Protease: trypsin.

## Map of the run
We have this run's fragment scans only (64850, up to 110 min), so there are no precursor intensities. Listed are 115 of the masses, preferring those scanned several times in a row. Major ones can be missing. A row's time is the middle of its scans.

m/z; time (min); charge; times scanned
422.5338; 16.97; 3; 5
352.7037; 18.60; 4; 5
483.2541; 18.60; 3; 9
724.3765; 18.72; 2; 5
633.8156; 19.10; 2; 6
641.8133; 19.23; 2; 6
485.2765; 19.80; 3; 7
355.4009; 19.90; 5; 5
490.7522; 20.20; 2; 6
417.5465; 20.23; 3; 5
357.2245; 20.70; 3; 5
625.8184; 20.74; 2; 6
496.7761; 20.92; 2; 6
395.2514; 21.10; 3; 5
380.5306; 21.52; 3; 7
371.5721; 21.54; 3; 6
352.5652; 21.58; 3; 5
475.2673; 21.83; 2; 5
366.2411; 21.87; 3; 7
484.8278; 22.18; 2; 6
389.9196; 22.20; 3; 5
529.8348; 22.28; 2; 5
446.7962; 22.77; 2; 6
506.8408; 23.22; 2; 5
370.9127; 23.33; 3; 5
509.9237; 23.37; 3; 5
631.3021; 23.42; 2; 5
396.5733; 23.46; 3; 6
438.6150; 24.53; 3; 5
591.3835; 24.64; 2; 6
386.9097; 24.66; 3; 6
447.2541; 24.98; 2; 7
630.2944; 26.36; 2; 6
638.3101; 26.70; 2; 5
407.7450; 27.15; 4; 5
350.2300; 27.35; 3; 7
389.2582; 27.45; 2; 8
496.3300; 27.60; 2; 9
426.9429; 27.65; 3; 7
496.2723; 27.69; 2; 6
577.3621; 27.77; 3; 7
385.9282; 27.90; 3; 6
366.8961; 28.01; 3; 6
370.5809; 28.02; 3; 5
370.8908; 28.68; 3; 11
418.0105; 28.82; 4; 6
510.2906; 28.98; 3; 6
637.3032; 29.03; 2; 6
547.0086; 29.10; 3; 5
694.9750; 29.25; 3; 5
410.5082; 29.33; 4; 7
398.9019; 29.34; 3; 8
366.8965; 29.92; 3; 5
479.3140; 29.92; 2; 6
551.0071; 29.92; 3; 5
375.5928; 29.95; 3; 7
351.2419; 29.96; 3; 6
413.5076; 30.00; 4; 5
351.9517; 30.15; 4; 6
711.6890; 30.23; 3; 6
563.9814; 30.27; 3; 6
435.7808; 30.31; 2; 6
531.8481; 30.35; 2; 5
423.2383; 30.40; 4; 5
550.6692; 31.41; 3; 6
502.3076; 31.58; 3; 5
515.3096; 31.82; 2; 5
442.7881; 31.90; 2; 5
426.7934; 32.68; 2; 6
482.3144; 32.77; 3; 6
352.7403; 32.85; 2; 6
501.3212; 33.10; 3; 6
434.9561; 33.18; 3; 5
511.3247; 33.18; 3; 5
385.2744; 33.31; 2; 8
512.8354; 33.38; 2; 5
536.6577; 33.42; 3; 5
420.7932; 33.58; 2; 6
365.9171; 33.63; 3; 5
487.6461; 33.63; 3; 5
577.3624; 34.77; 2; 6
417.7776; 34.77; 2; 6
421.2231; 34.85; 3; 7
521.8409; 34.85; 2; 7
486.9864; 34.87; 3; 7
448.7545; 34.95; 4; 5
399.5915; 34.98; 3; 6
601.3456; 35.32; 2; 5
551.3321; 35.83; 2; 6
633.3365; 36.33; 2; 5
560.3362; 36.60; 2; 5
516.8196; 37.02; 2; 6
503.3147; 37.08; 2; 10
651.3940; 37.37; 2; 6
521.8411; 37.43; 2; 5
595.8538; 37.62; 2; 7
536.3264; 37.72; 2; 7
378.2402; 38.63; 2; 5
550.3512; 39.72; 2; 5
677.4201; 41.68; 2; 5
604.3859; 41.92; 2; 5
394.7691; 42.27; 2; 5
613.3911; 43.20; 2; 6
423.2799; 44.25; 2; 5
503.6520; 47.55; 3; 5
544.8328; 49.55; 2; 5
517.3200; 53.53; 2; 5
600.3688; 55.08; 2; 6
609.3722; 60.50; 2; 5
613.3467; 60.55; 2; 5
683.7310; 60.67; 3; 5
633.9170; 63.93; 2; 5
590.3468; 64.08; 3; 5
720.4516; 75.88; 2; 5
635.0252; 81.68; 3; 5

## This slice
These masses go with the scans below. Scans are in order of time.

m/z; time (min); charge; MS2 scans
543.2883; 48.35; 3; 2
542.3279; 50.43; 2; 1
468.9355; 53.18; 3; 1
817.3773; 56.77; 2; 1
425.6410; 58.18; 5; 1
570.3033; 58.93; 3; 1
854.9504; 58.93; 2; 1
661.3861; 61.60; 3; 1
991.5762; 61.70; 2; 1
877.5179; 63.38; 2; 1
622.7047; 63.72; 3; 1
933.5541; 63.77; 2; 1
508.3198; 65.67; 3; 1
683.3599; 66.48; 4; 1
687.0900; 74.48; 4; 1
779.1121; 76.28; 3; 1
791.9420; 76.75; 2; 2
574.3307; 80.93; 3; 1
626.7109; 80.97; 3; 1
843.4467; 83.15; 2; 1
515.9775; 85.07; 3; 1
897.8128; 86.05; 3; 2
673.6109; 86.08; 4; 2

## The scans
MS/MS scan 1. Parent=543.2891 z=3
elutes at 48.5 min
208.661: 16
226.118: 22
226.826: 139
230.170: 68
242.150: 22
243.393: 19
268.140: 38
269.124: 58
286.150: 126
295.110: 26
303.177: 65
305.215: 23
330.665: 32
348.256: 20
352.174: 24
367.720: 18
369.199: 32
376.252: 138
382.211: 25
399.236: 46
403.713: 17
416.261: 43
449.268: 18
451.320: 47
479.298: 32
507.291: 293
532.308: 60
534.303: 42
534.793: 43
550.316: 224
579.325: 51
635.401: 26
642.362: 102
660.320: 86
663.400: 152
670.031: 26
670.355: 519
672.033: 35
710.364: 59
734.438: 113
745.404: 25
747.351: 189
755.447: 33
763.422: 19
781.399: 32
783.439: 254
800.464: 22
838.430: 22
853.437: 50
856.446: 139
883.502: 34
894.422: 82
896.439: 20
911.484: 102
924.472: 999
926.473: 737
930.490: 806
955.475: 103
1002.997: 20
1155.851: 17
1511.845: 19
Call: (tmtpro)-SGTIAFSGAYHGR (near certain, 99%)
Fragment assignments: 305.215 = tag ion, 330.665 = y6(2+), 352.174 = y3-NH3, 369.199 = y3, 449.268 = b2, 532.308 = b3-H2O, 550.316 = b3, 635.401 = a4, 660.320 = y6, 663.400 = b4, 734.438 = b5, 747.351 = y7, 894.422 = y8

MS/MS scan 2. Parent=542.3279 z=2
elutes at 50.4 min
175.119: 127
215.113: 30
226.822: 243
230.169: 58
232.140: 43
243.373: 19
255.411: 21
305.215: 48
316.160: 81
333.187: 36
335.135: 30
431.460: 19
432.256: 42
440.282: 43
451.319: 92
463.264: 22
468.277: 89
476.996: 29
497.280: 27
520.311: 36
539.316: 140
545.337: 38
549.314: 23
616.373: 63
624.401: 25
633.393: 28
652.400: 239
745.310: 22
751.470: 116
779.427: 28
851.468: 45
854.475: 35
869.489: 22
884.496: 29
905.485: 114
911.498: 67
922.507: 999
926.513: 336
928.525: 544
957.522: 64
Call: (tmtpro)-YAIVTGR (near certain, 99%)
Fragment assignments: 175.119 = y1, 215.113 = y2-NH3, 232.140 = y2, 305.215 = tag ion, 316.160 = y3-NH3, 333.187 = y3, 432.256 = y4, 440.282 = a1, 468.277 = b1, 539.316 = b2, 545.337 = y5, 616.373 = y6, 624.401 = a3, 652.400 = b3, 751.470 = b4

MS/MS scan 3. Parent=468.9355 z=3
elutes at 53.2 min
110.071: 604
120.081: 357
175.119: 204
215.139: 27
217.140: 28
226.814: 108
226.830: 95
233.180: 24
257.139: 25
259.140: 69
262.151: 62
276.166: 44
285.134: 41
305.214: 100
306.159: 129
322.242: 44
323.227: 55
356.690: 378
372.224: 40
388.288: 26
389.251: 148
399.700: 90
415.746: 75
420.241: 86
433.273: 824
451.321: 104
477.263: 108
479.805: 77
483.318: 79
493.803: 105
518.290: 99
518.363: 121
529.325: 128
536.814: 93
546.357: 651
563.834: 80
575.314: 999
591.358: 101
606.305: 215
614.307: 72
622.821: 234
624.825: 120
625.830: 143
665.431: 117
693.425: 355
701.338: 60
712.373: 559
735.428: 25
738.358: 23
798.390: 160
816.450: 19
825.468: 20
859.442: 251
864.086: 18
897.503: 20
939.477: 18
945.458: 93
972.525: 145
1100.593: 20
Call: (tmtpro)-QLFHGELTR (near certain, 99%)
Fragment assignments: 110.071 = imm(H), 120.081 = imm(F), 175.119 = y1, 215.139 = internal LT, 257.139 = internal FH-CO, 259.140 = y2-NH3, 276.166 = y2, 285.134 = internal FH, 305.214 = tag ion, 356.690 = y6(2+), 372.224 = y3-NH3, 389.251 = y3, 415.746 = b4(2+), 433.273 = b1, 518.290 = y4, 518.363 = a2, 529.325 = b2-NH3, 546.357 = b2, 575.314 = y5, 665.431 = a3, 693.425 = b3, 712.373 = y6, 859.442 = y7, 972.525 = y8

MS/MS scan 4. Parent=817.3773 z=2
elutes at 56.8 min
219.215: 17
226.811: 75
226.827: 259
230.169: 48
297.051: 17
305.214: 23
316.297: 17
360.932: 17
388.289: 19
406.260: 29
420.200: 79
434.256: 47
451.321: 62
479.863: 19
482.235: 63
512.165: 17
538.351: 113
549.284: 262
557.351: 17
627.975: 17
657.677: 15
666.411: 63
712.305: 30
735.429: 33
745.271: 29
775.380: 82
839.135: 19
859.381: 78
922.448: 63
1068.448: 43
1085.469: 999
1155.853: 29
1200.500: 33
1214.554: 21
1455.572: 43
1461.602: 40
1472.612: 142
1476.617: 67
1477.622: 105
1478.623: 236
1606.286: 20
Call: (tmtpro)-EDPEFYENMR (near certain, 99%)
Fragment assignments: 305.214 = tag ion, 406.260 = a1, 420.200 = y3, 434.256 = b1, 549.284 = b2, 712.305 = y5, 775.380 = b4, 859.381 = y6, 922.448 = b5, 1068.448 = y8-NH3, 1085.469 = y8, 1200.500 = y9, 1214.554 = b7

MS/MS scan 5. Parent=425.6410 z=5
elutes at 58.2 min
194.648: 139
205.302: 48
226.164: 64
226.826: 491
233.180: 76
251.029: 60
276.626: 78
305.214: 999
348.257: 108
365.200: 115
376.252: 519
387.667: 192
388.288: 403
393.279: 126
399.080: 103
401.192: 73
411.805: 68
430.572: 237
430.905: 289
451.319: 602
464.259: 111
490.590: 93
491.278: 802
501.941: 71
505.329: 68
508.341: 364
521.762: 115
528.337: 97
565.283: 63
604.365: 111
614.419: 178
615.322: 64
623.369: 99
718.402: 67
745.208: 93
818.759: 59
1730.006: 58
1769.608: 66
Call: none found

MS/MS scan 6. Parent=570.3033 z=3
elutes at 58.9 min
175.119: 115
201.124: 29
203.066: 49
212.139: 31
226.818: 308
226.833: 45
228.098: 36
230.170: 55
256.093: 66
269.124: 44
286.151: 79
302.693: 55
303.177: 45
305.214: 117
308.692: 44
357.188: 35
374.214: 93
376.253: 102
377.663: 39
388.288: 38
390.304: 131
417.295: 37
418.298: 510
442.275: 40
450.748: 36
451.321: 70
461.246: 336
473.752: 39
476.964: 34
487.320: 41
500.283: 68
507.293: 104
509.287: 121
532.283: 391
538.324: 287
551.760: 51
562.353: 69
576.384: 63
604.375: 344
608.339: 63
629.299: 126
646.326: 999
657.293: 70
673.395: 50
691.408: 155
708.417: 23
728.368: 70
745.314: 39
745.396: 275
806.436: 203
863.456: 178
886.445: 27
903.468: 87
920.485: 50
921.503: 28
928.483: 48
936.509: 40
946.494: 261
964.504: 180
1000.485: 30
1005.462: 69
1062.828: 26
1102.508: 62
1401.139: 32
Call: (tmtpro)-LWSDGTVNASAQR (near certain, 99%)
Fragment assignments: 175.119 = y1, 201.124 = internal TV, 203.066 = internal SD, 286.151 = y2-NH3, 303.177 = y2, 305.214 = tag ion, 357.188 = y3-NH3, 374.214 = y3, 390.304 = a1, 418.298 = b1, 461.246 = y4, 532.283 = y5, 576.384 = a2, 604.375 = b2, 629.299 = y6-NH3, 646.326 = y6, 673.395 = b3-H2O, 691.408 = b3, 728.368 = y7-NH3, 745.396 = y7, 806.436 = b4, 863.456 = b5, 903.468 = y9, 936.509 = a6, 946.494 = b6-H2O, 964.504 = b6, 1000.485 = y10-H2O

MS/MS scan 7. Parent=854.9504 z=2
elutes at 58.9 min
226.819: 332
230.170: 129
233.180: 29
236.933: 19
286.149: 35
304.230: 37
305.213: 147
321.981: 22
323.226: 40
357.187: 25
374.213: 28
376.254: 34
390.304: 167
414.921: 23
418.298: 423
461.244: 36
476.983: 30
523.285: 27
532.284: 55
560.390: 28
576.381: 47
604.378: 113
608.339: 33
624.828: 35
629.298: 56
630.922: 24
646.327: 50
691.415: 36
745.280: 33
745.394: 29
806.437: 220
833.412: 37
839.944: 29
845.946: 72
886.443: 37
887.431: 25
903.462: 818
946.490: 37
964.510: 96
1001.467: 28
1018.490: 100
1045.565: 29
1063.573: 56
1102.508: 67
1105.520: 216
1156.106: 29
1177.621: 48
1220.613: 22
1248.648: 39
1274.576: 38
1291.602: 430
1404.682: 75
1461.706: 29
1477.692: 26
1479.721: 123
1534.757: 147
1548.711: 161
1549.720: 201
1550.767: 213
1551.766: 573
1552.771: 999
The same neutral mass as scan 6, at another charge and at about the same time. The peaks in common include scan 6's b4, b6, y3, y4, y5, y6, y7 and y9.
Call: (tmtpro)-LWSDGTVNASAQR (near certain, 99%)
Fragment assignments: 286.149 = y2-NH3, 305.213 = tag ion, 357.187 = y3-NH3, 374.213 = y3, 390.304 = a1, 418.298 = b1, 461.244 = y4, 532.284 = y5, 576.381 = a2, 604.378 = b2, 629.298 = y6-NH3, 646.327 = y6, 691.415 = b3, 745.394 = y7, 806.437 = b4, 845.946 = prec-H2O(2+), 886.443 = y9-NH3, 903.462 = y9, 946.490 = b6-H2O, 964.510 = b6, 1001.467 = y10-NH3, 1018.490 = y10, 1045.565 = b7-H2O, 1063.573 = b7, 1105.520 = y11, 1177.621 = b8, 1248.648 = b9, 1274.576 = y12-NH3, 1291.602 = y12

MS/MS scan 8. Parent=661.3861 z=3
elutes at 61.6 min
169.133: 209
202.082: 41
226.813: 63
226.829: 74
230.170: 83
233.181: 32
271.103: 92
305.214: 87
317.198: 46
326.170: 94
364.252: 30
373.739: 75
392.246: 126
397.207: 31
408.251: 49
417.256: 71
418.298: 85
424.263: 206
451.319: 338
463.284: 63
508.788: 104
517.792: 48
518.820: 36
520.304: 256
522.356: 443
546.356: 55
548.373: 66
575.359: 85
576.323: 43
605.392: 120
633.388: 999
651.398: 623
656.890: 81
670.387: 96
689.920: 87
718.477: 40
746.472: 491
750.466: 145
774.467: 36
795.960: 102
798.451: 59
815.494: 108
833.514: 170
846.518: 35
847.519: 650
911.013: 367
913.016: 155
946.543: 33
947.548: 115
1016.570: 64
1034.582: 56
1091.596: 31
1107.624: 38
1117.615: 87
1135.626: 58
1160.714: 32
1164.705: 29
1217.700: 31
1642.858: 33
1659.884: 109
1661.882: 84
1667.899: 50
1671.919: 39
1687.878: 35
Call: (tmtpro)-SAGLLSNSTPVEAK(tmtpro) (near certain, 99%)
Fragment assignments: 202.082 = internal SN, 305.214 = tag ion, 317.198 = y3-H2O(2+), 326.170 = internal PVE, 364.252 = a1, 392.246 = b1, 397.207 = internal PVEA, 424.263 = y5(2+), 451.319 = y1, 463.284 = b2, 520.304 = b3, 522.356 = y2, 605.392 = a4, 633.388 = b4, 651.398 = y3, 718.477 = a5, 746.472 = b5, 750.466 = y4, 795.960 = y13(2+), 815.494 = b6-H2O, 847.519 = y5, 947.548 = b7, 1016.570 = b8-H2O, 1034.582 = b8, 1107.624 = a9, 1117.615 = b9-H2O, 1135.626 = b9

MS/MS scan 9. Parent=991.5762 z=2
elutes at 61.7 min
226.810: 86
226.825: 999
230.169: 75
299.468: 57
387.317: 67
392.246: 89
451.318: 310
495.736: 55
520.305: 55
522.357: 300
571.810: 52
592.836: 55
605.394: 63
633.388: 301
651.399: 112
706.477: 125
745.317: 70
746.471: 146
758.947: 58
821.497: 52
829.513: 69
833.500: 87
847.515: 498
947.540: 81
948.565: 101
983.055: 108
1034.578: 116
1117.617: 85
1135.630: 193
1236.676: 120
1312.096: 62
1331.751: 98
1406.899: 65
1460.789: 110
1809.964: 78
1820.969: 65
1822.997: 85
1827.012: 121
The same neutral mass as scan 8, in a different charge state and at about the same time. Recurring here: that scan's b5, b7, b8, b9, y1, y2, y3 and y5.
Call: (tmtpro)-SAGLLSNSTPVEAK(tmtpro) (near certain, 99%)
Fragment assignments: 392.246 = b1, 451.318 = y1, 520.305 = b3, 522.357 = y2, 605.394 = a4, 633.388 = b4, 651.399 = y3, 746.471 = b5, 829.513 = y5-H2O, 833.500 = b6, 847.515 = y5, 947.540 = b7, 948.565 = y6, 983.055 = prec-NH3(2+), 1034.578 = b8, 1117.617 = b9-H2O, 1135.630 = b9, 1236.676 = y9, 1331.751 = b11, 1460.789 = b12

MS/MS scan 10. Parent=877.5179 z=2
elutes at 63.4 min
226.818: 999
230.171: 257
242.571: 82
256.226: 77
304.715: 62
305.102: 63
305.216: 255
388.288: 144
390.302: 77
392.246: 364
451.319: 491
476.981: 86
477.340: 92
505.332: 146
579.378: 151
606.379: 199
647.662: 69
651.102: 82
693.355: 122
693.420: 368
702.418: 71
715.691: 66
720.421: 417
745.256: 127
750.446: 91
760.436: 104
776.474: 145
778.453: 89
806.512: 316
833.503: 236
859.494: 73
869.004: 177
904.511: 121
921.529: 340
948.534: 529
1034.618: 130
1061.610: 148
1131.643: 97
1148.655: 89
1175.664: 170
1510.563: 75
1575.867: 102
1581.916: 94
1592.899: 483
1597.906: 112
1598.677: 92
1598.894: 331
Call: (tmtpro)-SITNIDLNQK(tmtpro) (near certain, 99%)
Fragment assignments: 305.216 = tag ion, 392.246 = b1, 451.319 = y1, 477.340 = a2, 505.332 = b2, 579.378 = y2, 606.379 = b3, 693.420 = y3, 702.418 = b4-H2O, 720.421 = b4, 806.512 = y4, 833.503 = b5, 869.004 = prec-NH3(2+), 904.511 = y5-NH3, 921.529 = y5, 948.534 = b6, 1034.618 = y6, 1061.610 = b7, 1131.643 = y7-NH3, 1148.655 = y7, 1175.664 = b8

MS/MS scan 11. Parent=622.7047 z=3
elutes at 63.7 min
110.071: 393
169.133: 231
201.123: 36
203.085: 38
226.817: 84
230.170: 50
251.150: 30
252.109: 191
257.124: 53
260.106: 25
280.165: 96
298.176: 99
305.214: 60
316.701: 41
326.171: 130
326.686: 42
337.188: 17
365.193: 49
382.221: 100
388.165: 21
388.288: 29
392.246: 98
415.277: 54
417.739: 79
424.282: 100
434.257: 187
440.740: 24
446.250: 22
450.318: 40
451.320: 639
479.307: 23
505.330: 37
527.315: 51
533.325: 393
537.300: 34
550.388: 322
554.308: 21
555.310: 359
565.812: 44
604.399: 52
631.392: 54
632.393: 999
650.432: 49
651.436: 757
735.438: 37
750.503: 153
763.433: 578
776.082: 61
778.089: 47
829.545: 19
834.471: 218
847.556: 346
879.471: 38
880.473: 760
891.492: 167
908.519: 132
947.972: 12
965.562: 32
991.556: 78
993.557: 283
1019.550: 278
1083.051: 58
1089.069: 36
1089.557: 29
Call: (tmtpro)-EVVMAGQPVTVK(tmtpro) (near certain, 99%)
Fragment assignments: 201.123 = internal VT, 203.085 = internal MA, 257.124 = internal AGQ, 260.106 = internal MAG, 280.165 = internal PVT-H2O, 298.176 = internal PVT, 305.214 = tag ion, 388.165 = internal MAGQ, 415.277 = y5-H2O(2+), 424.282 = y5(2+), 434.257 = b1, 451.320 = y1, 479.307 = y6-H2O(2+), 505.330 = a2, 533.325 = b2, 550.388 = y2, 604.399 = a3, 632.393 = b3, 651.436 = y3, 735.438 = a4, 750.503 = y4, 763.433 = b4, 829.545 = y5-H2O, 834.471 = b5, 847.556 = y5, 891.492 = b6, 991.556 = a7, 1019.550 = b7

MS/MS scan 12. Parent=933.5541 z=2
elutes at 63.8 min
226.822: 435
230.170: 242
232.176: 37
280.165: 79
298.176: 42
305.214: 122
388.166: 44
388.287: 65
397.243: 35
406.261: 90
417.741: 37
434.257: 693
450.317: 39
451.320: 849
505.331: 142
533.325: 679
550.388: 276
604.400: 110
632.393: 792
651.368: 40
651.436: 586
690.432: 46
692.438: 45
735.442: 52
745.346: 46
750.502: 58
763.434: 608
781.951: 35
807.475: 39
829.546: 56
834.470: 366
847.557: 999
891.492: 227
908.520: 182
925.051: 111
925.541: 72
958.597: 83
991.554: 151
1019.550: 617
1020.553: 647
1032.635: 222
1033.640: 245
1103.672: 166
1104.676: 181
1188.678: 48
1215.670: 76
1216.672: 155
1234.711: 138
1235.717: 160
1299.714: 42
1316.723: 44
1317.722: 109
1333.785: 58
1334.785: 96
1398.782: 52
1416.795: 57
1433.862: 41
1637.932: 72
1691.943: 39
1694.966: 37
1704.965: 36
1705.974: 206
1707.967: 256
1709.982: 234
Same neutral mass as scan 11, in a different charge state and at about the same time. Shared peaks include scan 11's b5, b6, b7, y1, y2, y3, y4 and y5.
Call: (tmtpro)-EVVMAGQPVTVK(tmtpro) (near certain, 99%)
Fragment assignments: 280.165 = internal PVT-H2O, 298.176 = internal PVT, 305.214 = tag ion, 388.166 = internal MAGQ, 397.243 = internal PVTV, 406.261 = a1, 434.257 = b1, 451.320 = y1, 505.331 = a2, 533.325 = b2, 550.388 = y2, 604.400 = a3, 632.393 = b3, 651.436 = y3, 735.442 = a4, 750.502 = y4, 763.434 = b4, 829.546 = y5-H2O, 834.470 = b5, 847.557 = y5, 891.492 = b6, 958.597 = y6-NH3, 991.554 = a7, 1019.550 = b7, 1020.553 = b7 iso1, 1032.635 = y7, 1033.640 = y7 iso1, 1103.672 = y8, 1104.676 = y8 iso1, 1215.670 = b9, 1234.711 = y9, 1235.717 = y9 iso1, 1316.723 = b10, 1333.785 = y10

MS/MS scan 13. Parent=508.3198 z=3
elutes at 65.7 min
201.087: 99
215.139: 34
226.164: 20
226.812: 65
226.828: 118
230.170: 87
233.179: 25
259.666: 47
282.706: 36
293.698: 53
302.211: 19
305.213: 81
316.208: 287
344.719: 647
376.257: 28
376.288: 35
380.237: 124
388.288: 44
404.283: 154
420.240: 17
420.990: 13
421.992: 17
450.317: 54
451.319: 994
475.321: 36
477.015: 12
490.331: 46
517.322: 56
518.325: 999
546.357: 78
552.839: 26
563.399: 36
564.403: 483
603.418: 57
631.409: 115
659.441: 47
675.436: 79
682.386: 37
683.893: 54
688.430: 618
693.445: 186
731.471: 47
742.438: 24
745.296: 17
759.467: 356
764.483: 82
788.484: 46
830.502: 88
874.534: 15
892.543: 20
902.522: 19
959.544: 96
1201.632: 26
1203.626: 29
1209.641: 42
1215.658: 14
Call: (tmtpro)-VNIGAAELK(tmtpro) (near certain, 99%)
Fragment assignments: 201.087 = internal AE, 226.164 = y1(2+), 282.706 = y2(2+), 305.213 = tag ion, 376.288 = a1, 404.283 = b1, 451.319 = y1, 490.331 = a2, 518.325 = b2, 564.403 = y2, 603.418 = a3, 631.409 = b3, 675.436 = y3-H2O, 688.430 = b4, 693.445 = y3, 731.471 = a5, 742.438 = b5-NH3, 759.467 = b5, 764.483 = y4, 830.502 = b6, 874.534 = y6-H2O, 892.543 = y6, 959.544 = b7

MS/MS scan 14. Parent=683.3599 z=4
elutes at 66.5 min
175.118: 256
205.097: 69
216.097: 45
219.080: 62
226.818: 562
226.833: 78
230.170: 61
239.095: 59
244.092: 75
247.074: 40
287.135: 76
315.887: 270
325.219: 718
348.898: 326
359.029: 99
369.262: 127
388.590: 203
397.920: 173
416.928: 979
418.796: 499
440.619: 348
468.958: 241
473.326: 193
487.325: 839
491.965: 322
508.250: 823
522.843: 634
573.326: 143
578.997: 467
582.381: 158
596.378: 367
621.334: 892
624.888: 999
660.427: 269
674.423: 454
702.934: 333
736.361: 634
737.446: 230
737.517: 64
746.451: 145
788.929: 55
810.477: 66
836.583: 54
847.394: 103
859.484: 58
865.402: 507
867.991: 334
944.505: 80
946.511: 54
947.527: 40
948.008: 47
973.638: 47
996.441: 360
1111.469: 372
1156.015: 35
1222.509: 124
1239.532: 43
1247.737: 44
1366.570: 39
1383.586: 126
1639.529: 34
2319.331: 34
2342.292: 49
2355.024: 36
Call: (tmtpro)-K(tmtpro)VHAFGVGSQDMEDIGFER (near certain, 99%)
Fragment assignments: 175.118 = y1, 205.097 = internal FG, 216.097 = internal SQ, 219.080 = internal DM-CO, 244.092 = internal QD, 247.074 = internal DM, 287.135 = y2-NH3, 325.219 = b3(3+), 348.898 = b4(3+), 369.262 = b1(2+), 397.920 = b5(3+), 416.928 = b6(3+), 418.796 = b2(2+), 468.958 = b8(3+), 487.325 = b3(2+), 508.250 = y4, 522.843 = b4(2+), 578.997 = b11(3+), 596.378 = b5(2+), 621.334 = y5, 624.888 = b6(2+), 674.423 = b7(2+), 702.934 = b8(2+), 736.361 = y6, 737.446 = b9-H2O(2+), 737.517 = b1, 746.451 = b9(2+), 810.477 = b10(2+), 836.583 = b2, 847.394 = y7-H2O, 859.484 = b11-NH3(2+), 865.402 = y7, 867.991 = b11(2+), 973.638 = b3, 996.441 = y8, 1111.469 = y9, 1222.509 = y10-NH3, 1239.532 = y10, 1383.586 = y12

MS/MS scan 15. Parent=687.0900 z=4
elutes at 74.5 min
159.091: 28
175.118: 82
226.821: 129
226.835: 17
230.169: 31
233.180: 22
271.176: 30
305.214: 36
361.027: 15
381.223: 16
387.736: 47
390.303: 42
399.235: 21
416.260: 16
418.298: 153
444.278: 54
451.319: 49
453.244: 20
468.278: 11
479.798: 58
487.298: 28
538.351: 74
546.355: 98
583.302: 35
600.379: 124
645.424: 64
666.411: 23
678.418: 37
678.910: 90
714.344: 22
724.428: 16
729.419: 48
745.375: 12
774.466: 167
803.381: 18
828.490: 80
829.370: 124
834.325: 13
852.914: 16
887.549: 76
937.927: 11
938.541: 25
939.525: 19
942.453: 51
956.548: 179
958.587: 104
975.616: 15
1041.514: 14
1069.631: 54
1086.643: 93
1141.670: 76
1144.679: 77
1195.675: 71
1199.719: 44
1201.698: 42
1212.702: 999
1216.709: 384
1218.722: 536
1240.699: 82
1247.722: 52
Call: (tmtpro)-YDMDLVVC(cam)GHHQDFWSK(tmtpro) (very likely, 90%)
Fragment assignments: 159.091 = imm(W), 305.214 = tag ion, 451.319 = y1, 468.278 = b1, 538.351 = y2, 583.302 = b2, 714.344 = b3, 724.428 = y3, 803.381 = y10(2+), 829.370 = b4, 852.914 = y11(2+), 937.927 = b13(2+), 942.453 = b5, 1041.514 = b6
Likely also present: (tmtpro)-LQVELAQLR (2+), giving 175.118 = y1, 416.260 = y3, 487.298 = y4, 546.355 = b2, 600.379 = y5, 645.424 = b3, 729.419 = y6, 774.466 = b4, 828.490 = y7, 887.549 = b5, 956.548 = y8, 958.587 = b6, 1086.643 = b7

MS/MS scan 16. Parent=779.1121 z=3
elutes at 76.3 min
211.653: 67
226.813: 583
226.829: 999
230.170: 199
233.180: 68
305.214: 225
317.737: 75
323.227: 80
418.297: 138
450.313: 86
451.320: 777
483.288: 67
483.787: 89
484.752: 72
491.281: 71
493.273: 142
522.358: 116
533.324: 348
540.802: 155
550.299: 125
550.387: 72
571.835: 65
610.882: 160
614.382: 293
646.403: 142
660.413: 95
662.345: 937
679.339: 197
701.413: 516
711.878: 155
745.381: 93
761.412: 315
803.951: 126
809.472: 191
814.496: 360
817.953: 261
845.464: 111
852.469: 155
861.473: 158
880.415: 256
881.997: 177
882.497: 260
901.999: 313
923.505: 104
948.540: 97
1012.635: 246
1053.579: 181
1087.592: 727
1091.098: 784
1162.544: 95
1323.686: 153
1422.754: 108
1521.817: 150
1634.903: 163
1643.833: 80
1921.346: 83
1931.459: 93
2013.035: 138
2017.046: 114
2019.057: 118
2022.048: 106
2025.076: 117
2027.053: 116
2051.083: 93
Call: (tmtpro)-LDLYRDQDVVLSYK(tmtpro) (near certain, 99%)
Fragment assignments: 305.214 = tag ion, 418.297 = b1, 451.320 = y1, 483.288 = b5(2+), 533.324 = b2, 540.802 = b6(2+), 614.382 = y2, 646.403 = b3, 662.345 = b8(2+), 701.413 = y3, 711.878 = b9(2+), 761.412 = b10(2+), 809.472 = b4, 814.496 = y4, 817.953 = b11(2+), 845.464 = y11(2+), 852.469 = b12-H2O(2+), 861.473 = b12(2+), 901.999 = y12(2+), 948.540 = b5-NH3, 1012.635 = y6, 1323.686 = b8, 1422.754 = b9, 1521.817 = b10, 1634.903 = b11

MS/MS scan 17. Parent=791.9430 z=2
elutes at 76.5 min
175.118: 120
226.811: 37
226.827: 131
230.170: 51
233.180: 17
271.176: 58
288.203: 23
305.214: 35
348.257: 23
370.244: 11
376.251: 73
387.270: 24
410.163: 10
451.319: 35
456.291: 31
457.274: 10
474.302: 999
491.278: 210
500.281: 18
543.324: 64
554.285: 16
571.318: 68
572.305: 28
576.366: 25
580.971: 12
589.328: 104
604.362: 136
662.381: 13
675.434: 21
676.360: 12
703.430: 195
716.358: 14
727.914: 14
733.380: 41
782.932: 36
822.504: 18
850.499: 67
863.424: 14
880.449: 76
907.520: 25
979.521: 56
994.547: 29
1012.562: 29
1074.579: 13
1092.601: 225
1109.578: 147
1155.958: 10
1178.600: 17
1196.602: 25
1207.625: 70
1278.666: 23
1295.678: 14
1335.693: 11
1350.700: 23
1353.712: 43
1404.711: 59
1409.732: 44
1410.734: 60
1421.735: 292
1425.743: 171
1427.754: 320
Call: (tmtpro)-ADLVFGSN(deam)SVLR (near certain, 99%)
Fragment assignments: 175.118 = y1, 271.176 = y2-NH3, 288.203 = y2, 305.214 = tag ion, 348.257 = a1, 370.244 = y3-NH3, 376.251 = b1, 387.270 = y3, 456.291 = y4-H2O, 457.274 = y4-NH3, 474.302 = y4, 491.278 = b2, 571.318 = y5-H2O, 572.305 = y5-NH3, 576.366 = a3, 589.328 = y5, 604.362 = b3, 675.434 = a4, 676.360 = y6, 703.430 = b4, 716.358 = y7-NH3, 733.380 = y7, 782.932 = prec-H2O(2+), 822.504 = a5, 850.499 = b5, 863.424 = y8-NH3, 880.449 = y8, 907.520 = b6, 979.521 = y9, 994.547 = b7, 1092.601 = y10, 1109.578 = b8, 1178.600 = b9-H2O, 1196.602 = b9, 1207.625 = y11, 1295.678 = b10

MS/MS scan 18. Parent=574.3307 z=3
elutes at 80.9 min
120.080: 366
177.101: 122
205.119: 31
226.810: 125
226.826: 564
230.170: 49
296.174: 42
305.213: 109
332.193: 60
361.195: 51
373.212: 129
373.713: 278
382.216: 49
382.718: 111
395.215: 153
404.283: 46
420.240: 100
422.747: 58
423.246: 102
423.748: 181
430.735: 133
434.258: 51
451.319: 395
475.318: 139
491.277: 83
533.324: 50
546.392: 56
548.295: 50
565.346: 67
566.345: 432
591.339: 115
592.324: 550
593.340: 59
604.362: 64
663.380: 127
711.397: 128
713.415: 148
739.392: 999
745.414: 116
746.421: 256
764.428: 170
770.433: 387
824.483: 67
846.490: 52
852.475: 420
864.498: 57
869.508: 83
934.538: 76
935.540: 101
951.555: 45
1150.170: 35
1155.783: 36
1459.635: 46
Call: (tmtpro)-DATFIVGFDK(tmtpro) (near certain, 99%)
Fragment assignments: 120.080 = imm(F), 305.213 = tag ion, 420.240 = b1, 451.319 = y1, 491.277 = b2, 566.345 = y2, 592.324 = b3, 711.397 = a4, 713.415 = y3, 739.392 = b4, 770.433 = y4, 824.483 = a5, 852.475 = b5, 869.508 = y5

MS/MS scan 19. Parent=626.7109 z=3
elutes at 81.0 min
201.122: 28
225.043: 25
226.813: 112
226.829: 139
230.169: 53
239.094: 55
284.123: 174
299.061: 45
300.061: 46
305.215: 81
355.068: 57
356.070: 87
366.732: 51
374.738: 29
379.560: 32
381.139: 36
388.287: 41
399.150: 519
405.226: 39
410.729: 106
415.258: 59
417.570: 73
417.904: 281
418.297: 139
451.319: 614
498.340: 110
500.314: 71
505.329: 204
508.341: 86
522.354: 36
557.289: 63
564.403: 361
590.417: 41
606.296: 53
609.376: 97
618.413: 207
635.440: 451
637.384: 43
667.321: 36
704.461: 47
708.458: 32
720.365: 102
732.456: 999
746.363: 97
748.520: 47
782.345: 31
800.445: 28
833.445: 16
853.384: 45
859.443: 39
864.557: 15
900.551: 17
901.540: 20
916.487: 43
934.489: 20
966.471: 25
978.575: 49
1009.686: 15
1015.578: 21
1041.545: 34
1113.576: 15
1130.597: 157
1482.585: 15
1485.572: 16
Call: (tmtpro)-LSINPADDIALK(tmtpro) (near certain, 99%)
Fragment assignments: 201.122 = internal SI, 284.123 = internal PAD, 305.215 = tag ion, 399.150 = internal PADD, 418.297 = b1, 451.319 = y1, 505.329 = b2, 564.403 = y2, 590.417 = a3, 618.413 = b3, 635.440 = y3, 704.461 = a4, 732.456 = b4, 748.520 = y4, 900.551 = b6, 978.575 = y6, 1015.578 = b7, 1113.576 = b8-NH3, 1130.597 = b8
Likely also present: (tmtpro)-FK(tmtpro)DHDFAAIADFDMVR (4+), giving 405.226 = y3, 667.321 = y5, 782.345 = y6, 853.384 = y7, 966.471 = y8

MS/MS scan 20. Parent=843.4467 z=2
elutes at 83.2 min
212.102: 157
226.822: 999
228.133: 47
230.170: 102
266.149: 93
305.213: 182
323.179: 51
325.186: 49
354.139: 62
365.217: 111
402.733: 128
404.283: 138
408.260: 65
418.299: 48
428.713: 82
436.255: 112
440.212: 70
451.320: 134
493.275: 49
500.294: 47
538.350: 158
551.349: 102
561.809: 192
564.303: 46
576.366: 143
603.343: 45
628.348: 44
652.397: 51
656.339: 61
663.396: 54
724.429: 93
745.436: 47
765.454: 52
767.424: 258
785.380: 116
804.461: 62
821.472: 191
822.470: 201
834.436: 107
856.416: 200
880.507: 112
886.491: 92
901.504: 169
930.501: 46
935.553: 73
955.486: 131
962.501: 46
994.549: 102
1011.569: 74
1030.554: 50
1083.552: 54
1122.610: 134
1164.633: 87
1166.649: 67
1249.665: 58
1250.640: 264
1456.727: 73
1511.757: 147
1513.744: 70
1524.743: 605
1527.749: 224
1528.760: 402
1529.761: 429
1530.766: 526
Call: (tmtpro)-MGYEAVQSLLDR (near certain, 99%)
Fragment assignments: 305.213 = tag ion, 408.260 = a1, 436.255 = b1, 493.275 = b2, 603.343 = y5, 628.348 = a3, 656.339 = b3, 785.380 = b4, 834.436 = prec-H2O(2+), 856.416 = b5, 901.504 = y8, 955.486 = b6, 1030.554 = y9, 1083.552 = b7, 1250.640 = y11, 1511.757 = b11
Likely also present: (tmtpro)-VTASTGLAAGDIPNLDWSK(tmtpro) (3+), giving 451.320 = y1, 538.350 = y2, 576.366 = b3, 663.396 = b4, 724.429 = y3, 821.472 = b6

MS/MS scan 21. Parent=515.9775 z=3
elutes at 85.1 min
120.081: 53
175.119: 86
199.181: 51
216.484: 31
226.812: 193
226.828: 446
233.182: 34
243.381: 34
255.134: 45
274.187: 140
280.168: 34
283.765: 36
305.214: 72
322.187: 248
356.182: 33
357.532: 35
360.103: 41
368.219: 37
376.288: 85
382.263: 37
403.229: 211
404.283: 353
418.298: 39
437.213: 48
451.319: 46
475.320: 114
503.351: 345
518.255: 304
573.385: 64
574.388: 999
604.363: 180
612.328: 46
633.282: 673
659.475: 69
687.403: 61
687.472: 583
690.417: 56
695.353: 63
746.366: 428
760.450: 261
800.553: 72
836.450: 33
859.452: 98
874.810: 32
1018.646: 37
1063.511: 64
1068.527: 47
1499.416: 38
Call: (tmtpro)-VVAILLN(deam)DEVR (near certain, 99%)
Fragment assignments: 175.119 = y1, 274.187 = y2, 305.214 = tag ion, 360.103 = internal N(deam)DE, 376.288 = a1, 403.229 = y3, 404.283 = b1, 503.351 = b2, 518.255 = y4, 574.388 = b3, 633.282 = y5, 659.475 = a4, 687.472 = b4, 746.366 = y6, 800.553 = b5, 859.452 = y7

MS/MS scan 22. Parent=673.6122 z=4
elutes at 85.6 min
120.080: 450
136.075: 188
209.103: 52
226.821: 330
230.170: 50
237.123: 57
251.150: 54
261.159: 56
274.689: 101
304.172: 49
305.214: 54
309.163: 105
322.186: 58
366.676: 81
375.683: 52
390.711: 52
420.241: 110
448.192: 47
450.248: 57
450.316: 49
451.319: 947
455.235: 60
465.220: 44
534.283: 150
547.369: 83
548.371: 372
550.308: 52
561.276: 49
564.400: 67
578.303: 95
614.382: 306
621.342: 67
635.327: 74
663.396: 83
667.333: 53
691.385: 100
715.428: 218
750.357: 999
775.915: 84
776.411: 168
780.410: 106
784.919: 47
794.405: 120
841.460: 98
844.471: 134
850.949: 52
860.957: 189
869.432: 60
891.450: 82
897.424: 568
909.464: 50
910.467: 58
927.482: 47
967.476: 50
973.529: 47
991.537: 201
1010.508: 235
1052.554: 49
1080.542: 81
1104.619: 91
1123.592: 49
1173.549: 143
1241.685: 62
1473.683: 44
Call: (tmtpro)-DNTDFLLQQAHLFETYK(tmtpro) (near certain, 99%)
Fragment assignments: 120.080 = imm(F), 136.075 = imm(Y), 209.103 = internal AH, 251.150 = internal HL, 261.159 = internal FL, 305.214 = tag ion, 322.186 = internal AHL, 420.241 = b1, 450.248 = internal QAHL, 451.319 = y1, 465.220 = internal QQAH, 534.283 = b2, 614.382 = y2, 621.342 = y7(2+), 635.327 = b3, 715.428 = y3, 750.357 = b4, 775.915 = y10-H2O(2+), 776.411 = y10-NH3(2+), 784.919 = y10(2+), 794.405 = b11(2+), 841.460 = y11(2+), 844.471 = y4, 850.949 = b12(2+), 869.432 = a5, 897.424 = b5, 973.529 = y5-H2O, 991.537 = y5, 1010.508 = b6, 1104.619 = y6, 1123.592 = b7, 1241.685 = y7

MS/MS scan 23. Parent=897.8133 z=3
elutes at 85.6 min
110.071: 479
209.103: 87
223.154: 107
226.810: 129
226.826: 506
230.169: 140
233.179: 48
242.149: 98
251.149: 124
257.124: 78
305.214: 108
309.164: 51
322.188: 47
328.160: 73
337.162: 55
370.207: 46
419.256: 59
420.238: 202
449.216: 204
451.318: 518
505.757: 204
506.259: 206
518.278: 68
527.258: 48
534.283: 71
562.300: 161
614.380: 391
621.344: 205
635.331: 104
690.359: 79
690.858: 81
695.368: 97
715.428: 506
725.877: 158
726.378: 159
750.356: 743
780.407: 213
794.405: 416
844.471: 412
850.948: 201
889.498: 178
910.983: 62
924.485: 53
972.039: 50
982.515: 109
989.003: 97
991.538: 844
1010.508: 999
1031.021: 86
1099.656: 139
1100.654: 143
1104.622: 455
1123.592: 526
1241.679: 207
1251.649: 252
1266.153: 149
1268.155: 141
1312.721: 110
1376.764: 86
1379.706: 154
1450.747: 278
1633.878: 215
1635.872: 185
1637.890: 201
Same neutral mass as scan 22, at another charge and at about the same time. The peaks in common include that scan's y1, y2, y3, y4, y5, y6, y7 and y7(2+).
Call: (tmtpro)-DNTDFLLQQAHLFETYK(tmtpro) (near certain, 99%)
Fragment assignments: 110.071 = imm(H), 209.103 = internal AH, 223.154 = internal HL-CO, 242.149 = internal LQ, 251.149 = internal HL, 257.124 = internal QQ, 305.214 = tag ion, 322.188 = internal AHL, 328.160 = internal QQA, 337.162 = internal QAH, 370.207 = internal LQQ, 420.238 = b1, 451.318 = y1, 527.258 = internal HLFE, 534.283 = b2, 614.380 = y2, 621.344 = y7(2+), 635.331 = b3, 715.428 = y3, 750.356 = b4, 794.405 = b11(2+), 844.471 = y4, 850.948 = b12(2+), 889.498 = y12-NH3(2+), 924.485 = b13(2+), 982.515 = a6, 989.003 = b14(2+), 991.538 = y5, 1010.508 = b6, 1031.021 = b15-NH3(2+), 1104.622 = y6, 1123.592 = b7, 1241.679 = y7, 1251.649 = b8, 1312.721 = y8, 1379.706 = b9, 1450.747 = b10

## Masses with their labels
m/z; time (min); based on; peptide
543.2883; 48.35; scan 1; (tmtpro)-SGTIAFSGAYHGR
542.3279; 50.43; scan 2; (tmtpro)-YAIVTGR
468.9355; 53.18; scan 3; (tmtpro)-QLFHGELTR
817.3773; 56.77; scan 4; (tmtpro)-EDPEFYENMR
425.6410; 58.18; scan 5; unknown
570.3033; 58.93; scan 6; (tmtpro)-LWSDGTVNASAQR
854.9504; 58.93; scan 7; (tmtpro)-LWSDGTVNASAQR
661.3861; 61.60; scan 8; (tmtpro)-SAGLLSNSTPVEAK(tmtpro)
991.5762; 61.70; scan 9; (tmtpro)-SAGLLSNSTPVEAK(tmtpro)
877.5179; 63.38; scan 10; (tmtpro)-SITNIDLNQK(tmtpro)
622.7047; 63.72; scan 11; (tmtpro)-EVVMAGQPVTVK(tmtpro)
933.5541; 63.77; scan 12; (tmtpro)-EVVMAGQPVTVK(tmtpro)
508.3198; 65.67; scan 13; (tmtpro)-VNIGAAELK(tmtpro)
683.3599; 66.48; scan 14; (tmtpro)-K(tmtpro)VHAFGVGSQDMEDIGFER
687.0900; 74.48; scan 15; (tmtpro)-YDMDLVVC(cam)GHHQDFWSK(tmtpro)
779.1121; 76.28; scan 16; (tmtpro)-LDLYRDQDVVLSYK(tmtpro)
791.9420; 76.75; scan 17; (tmtpro)-ADLVFGSN(deam)SVLR
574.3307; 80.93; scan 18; (tmtpro)-DATFIVGFDK(tmtpro)
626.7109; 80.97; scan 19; (tmtpro)-LSINPADDIALK(tmtpro)
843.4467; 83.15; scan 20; (tmtpro)-MGYEAVQSLLDR
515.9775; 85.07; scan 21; (tmtpro)-VVAILLN(deam)DEVR
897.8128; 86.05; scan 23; (tmtpro)-DNTDFLLQQAHLFETYK(tmtpro)
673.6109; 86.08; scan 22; (tmtpro)-DNTDFLLQQAHLFETYK(tmtpro)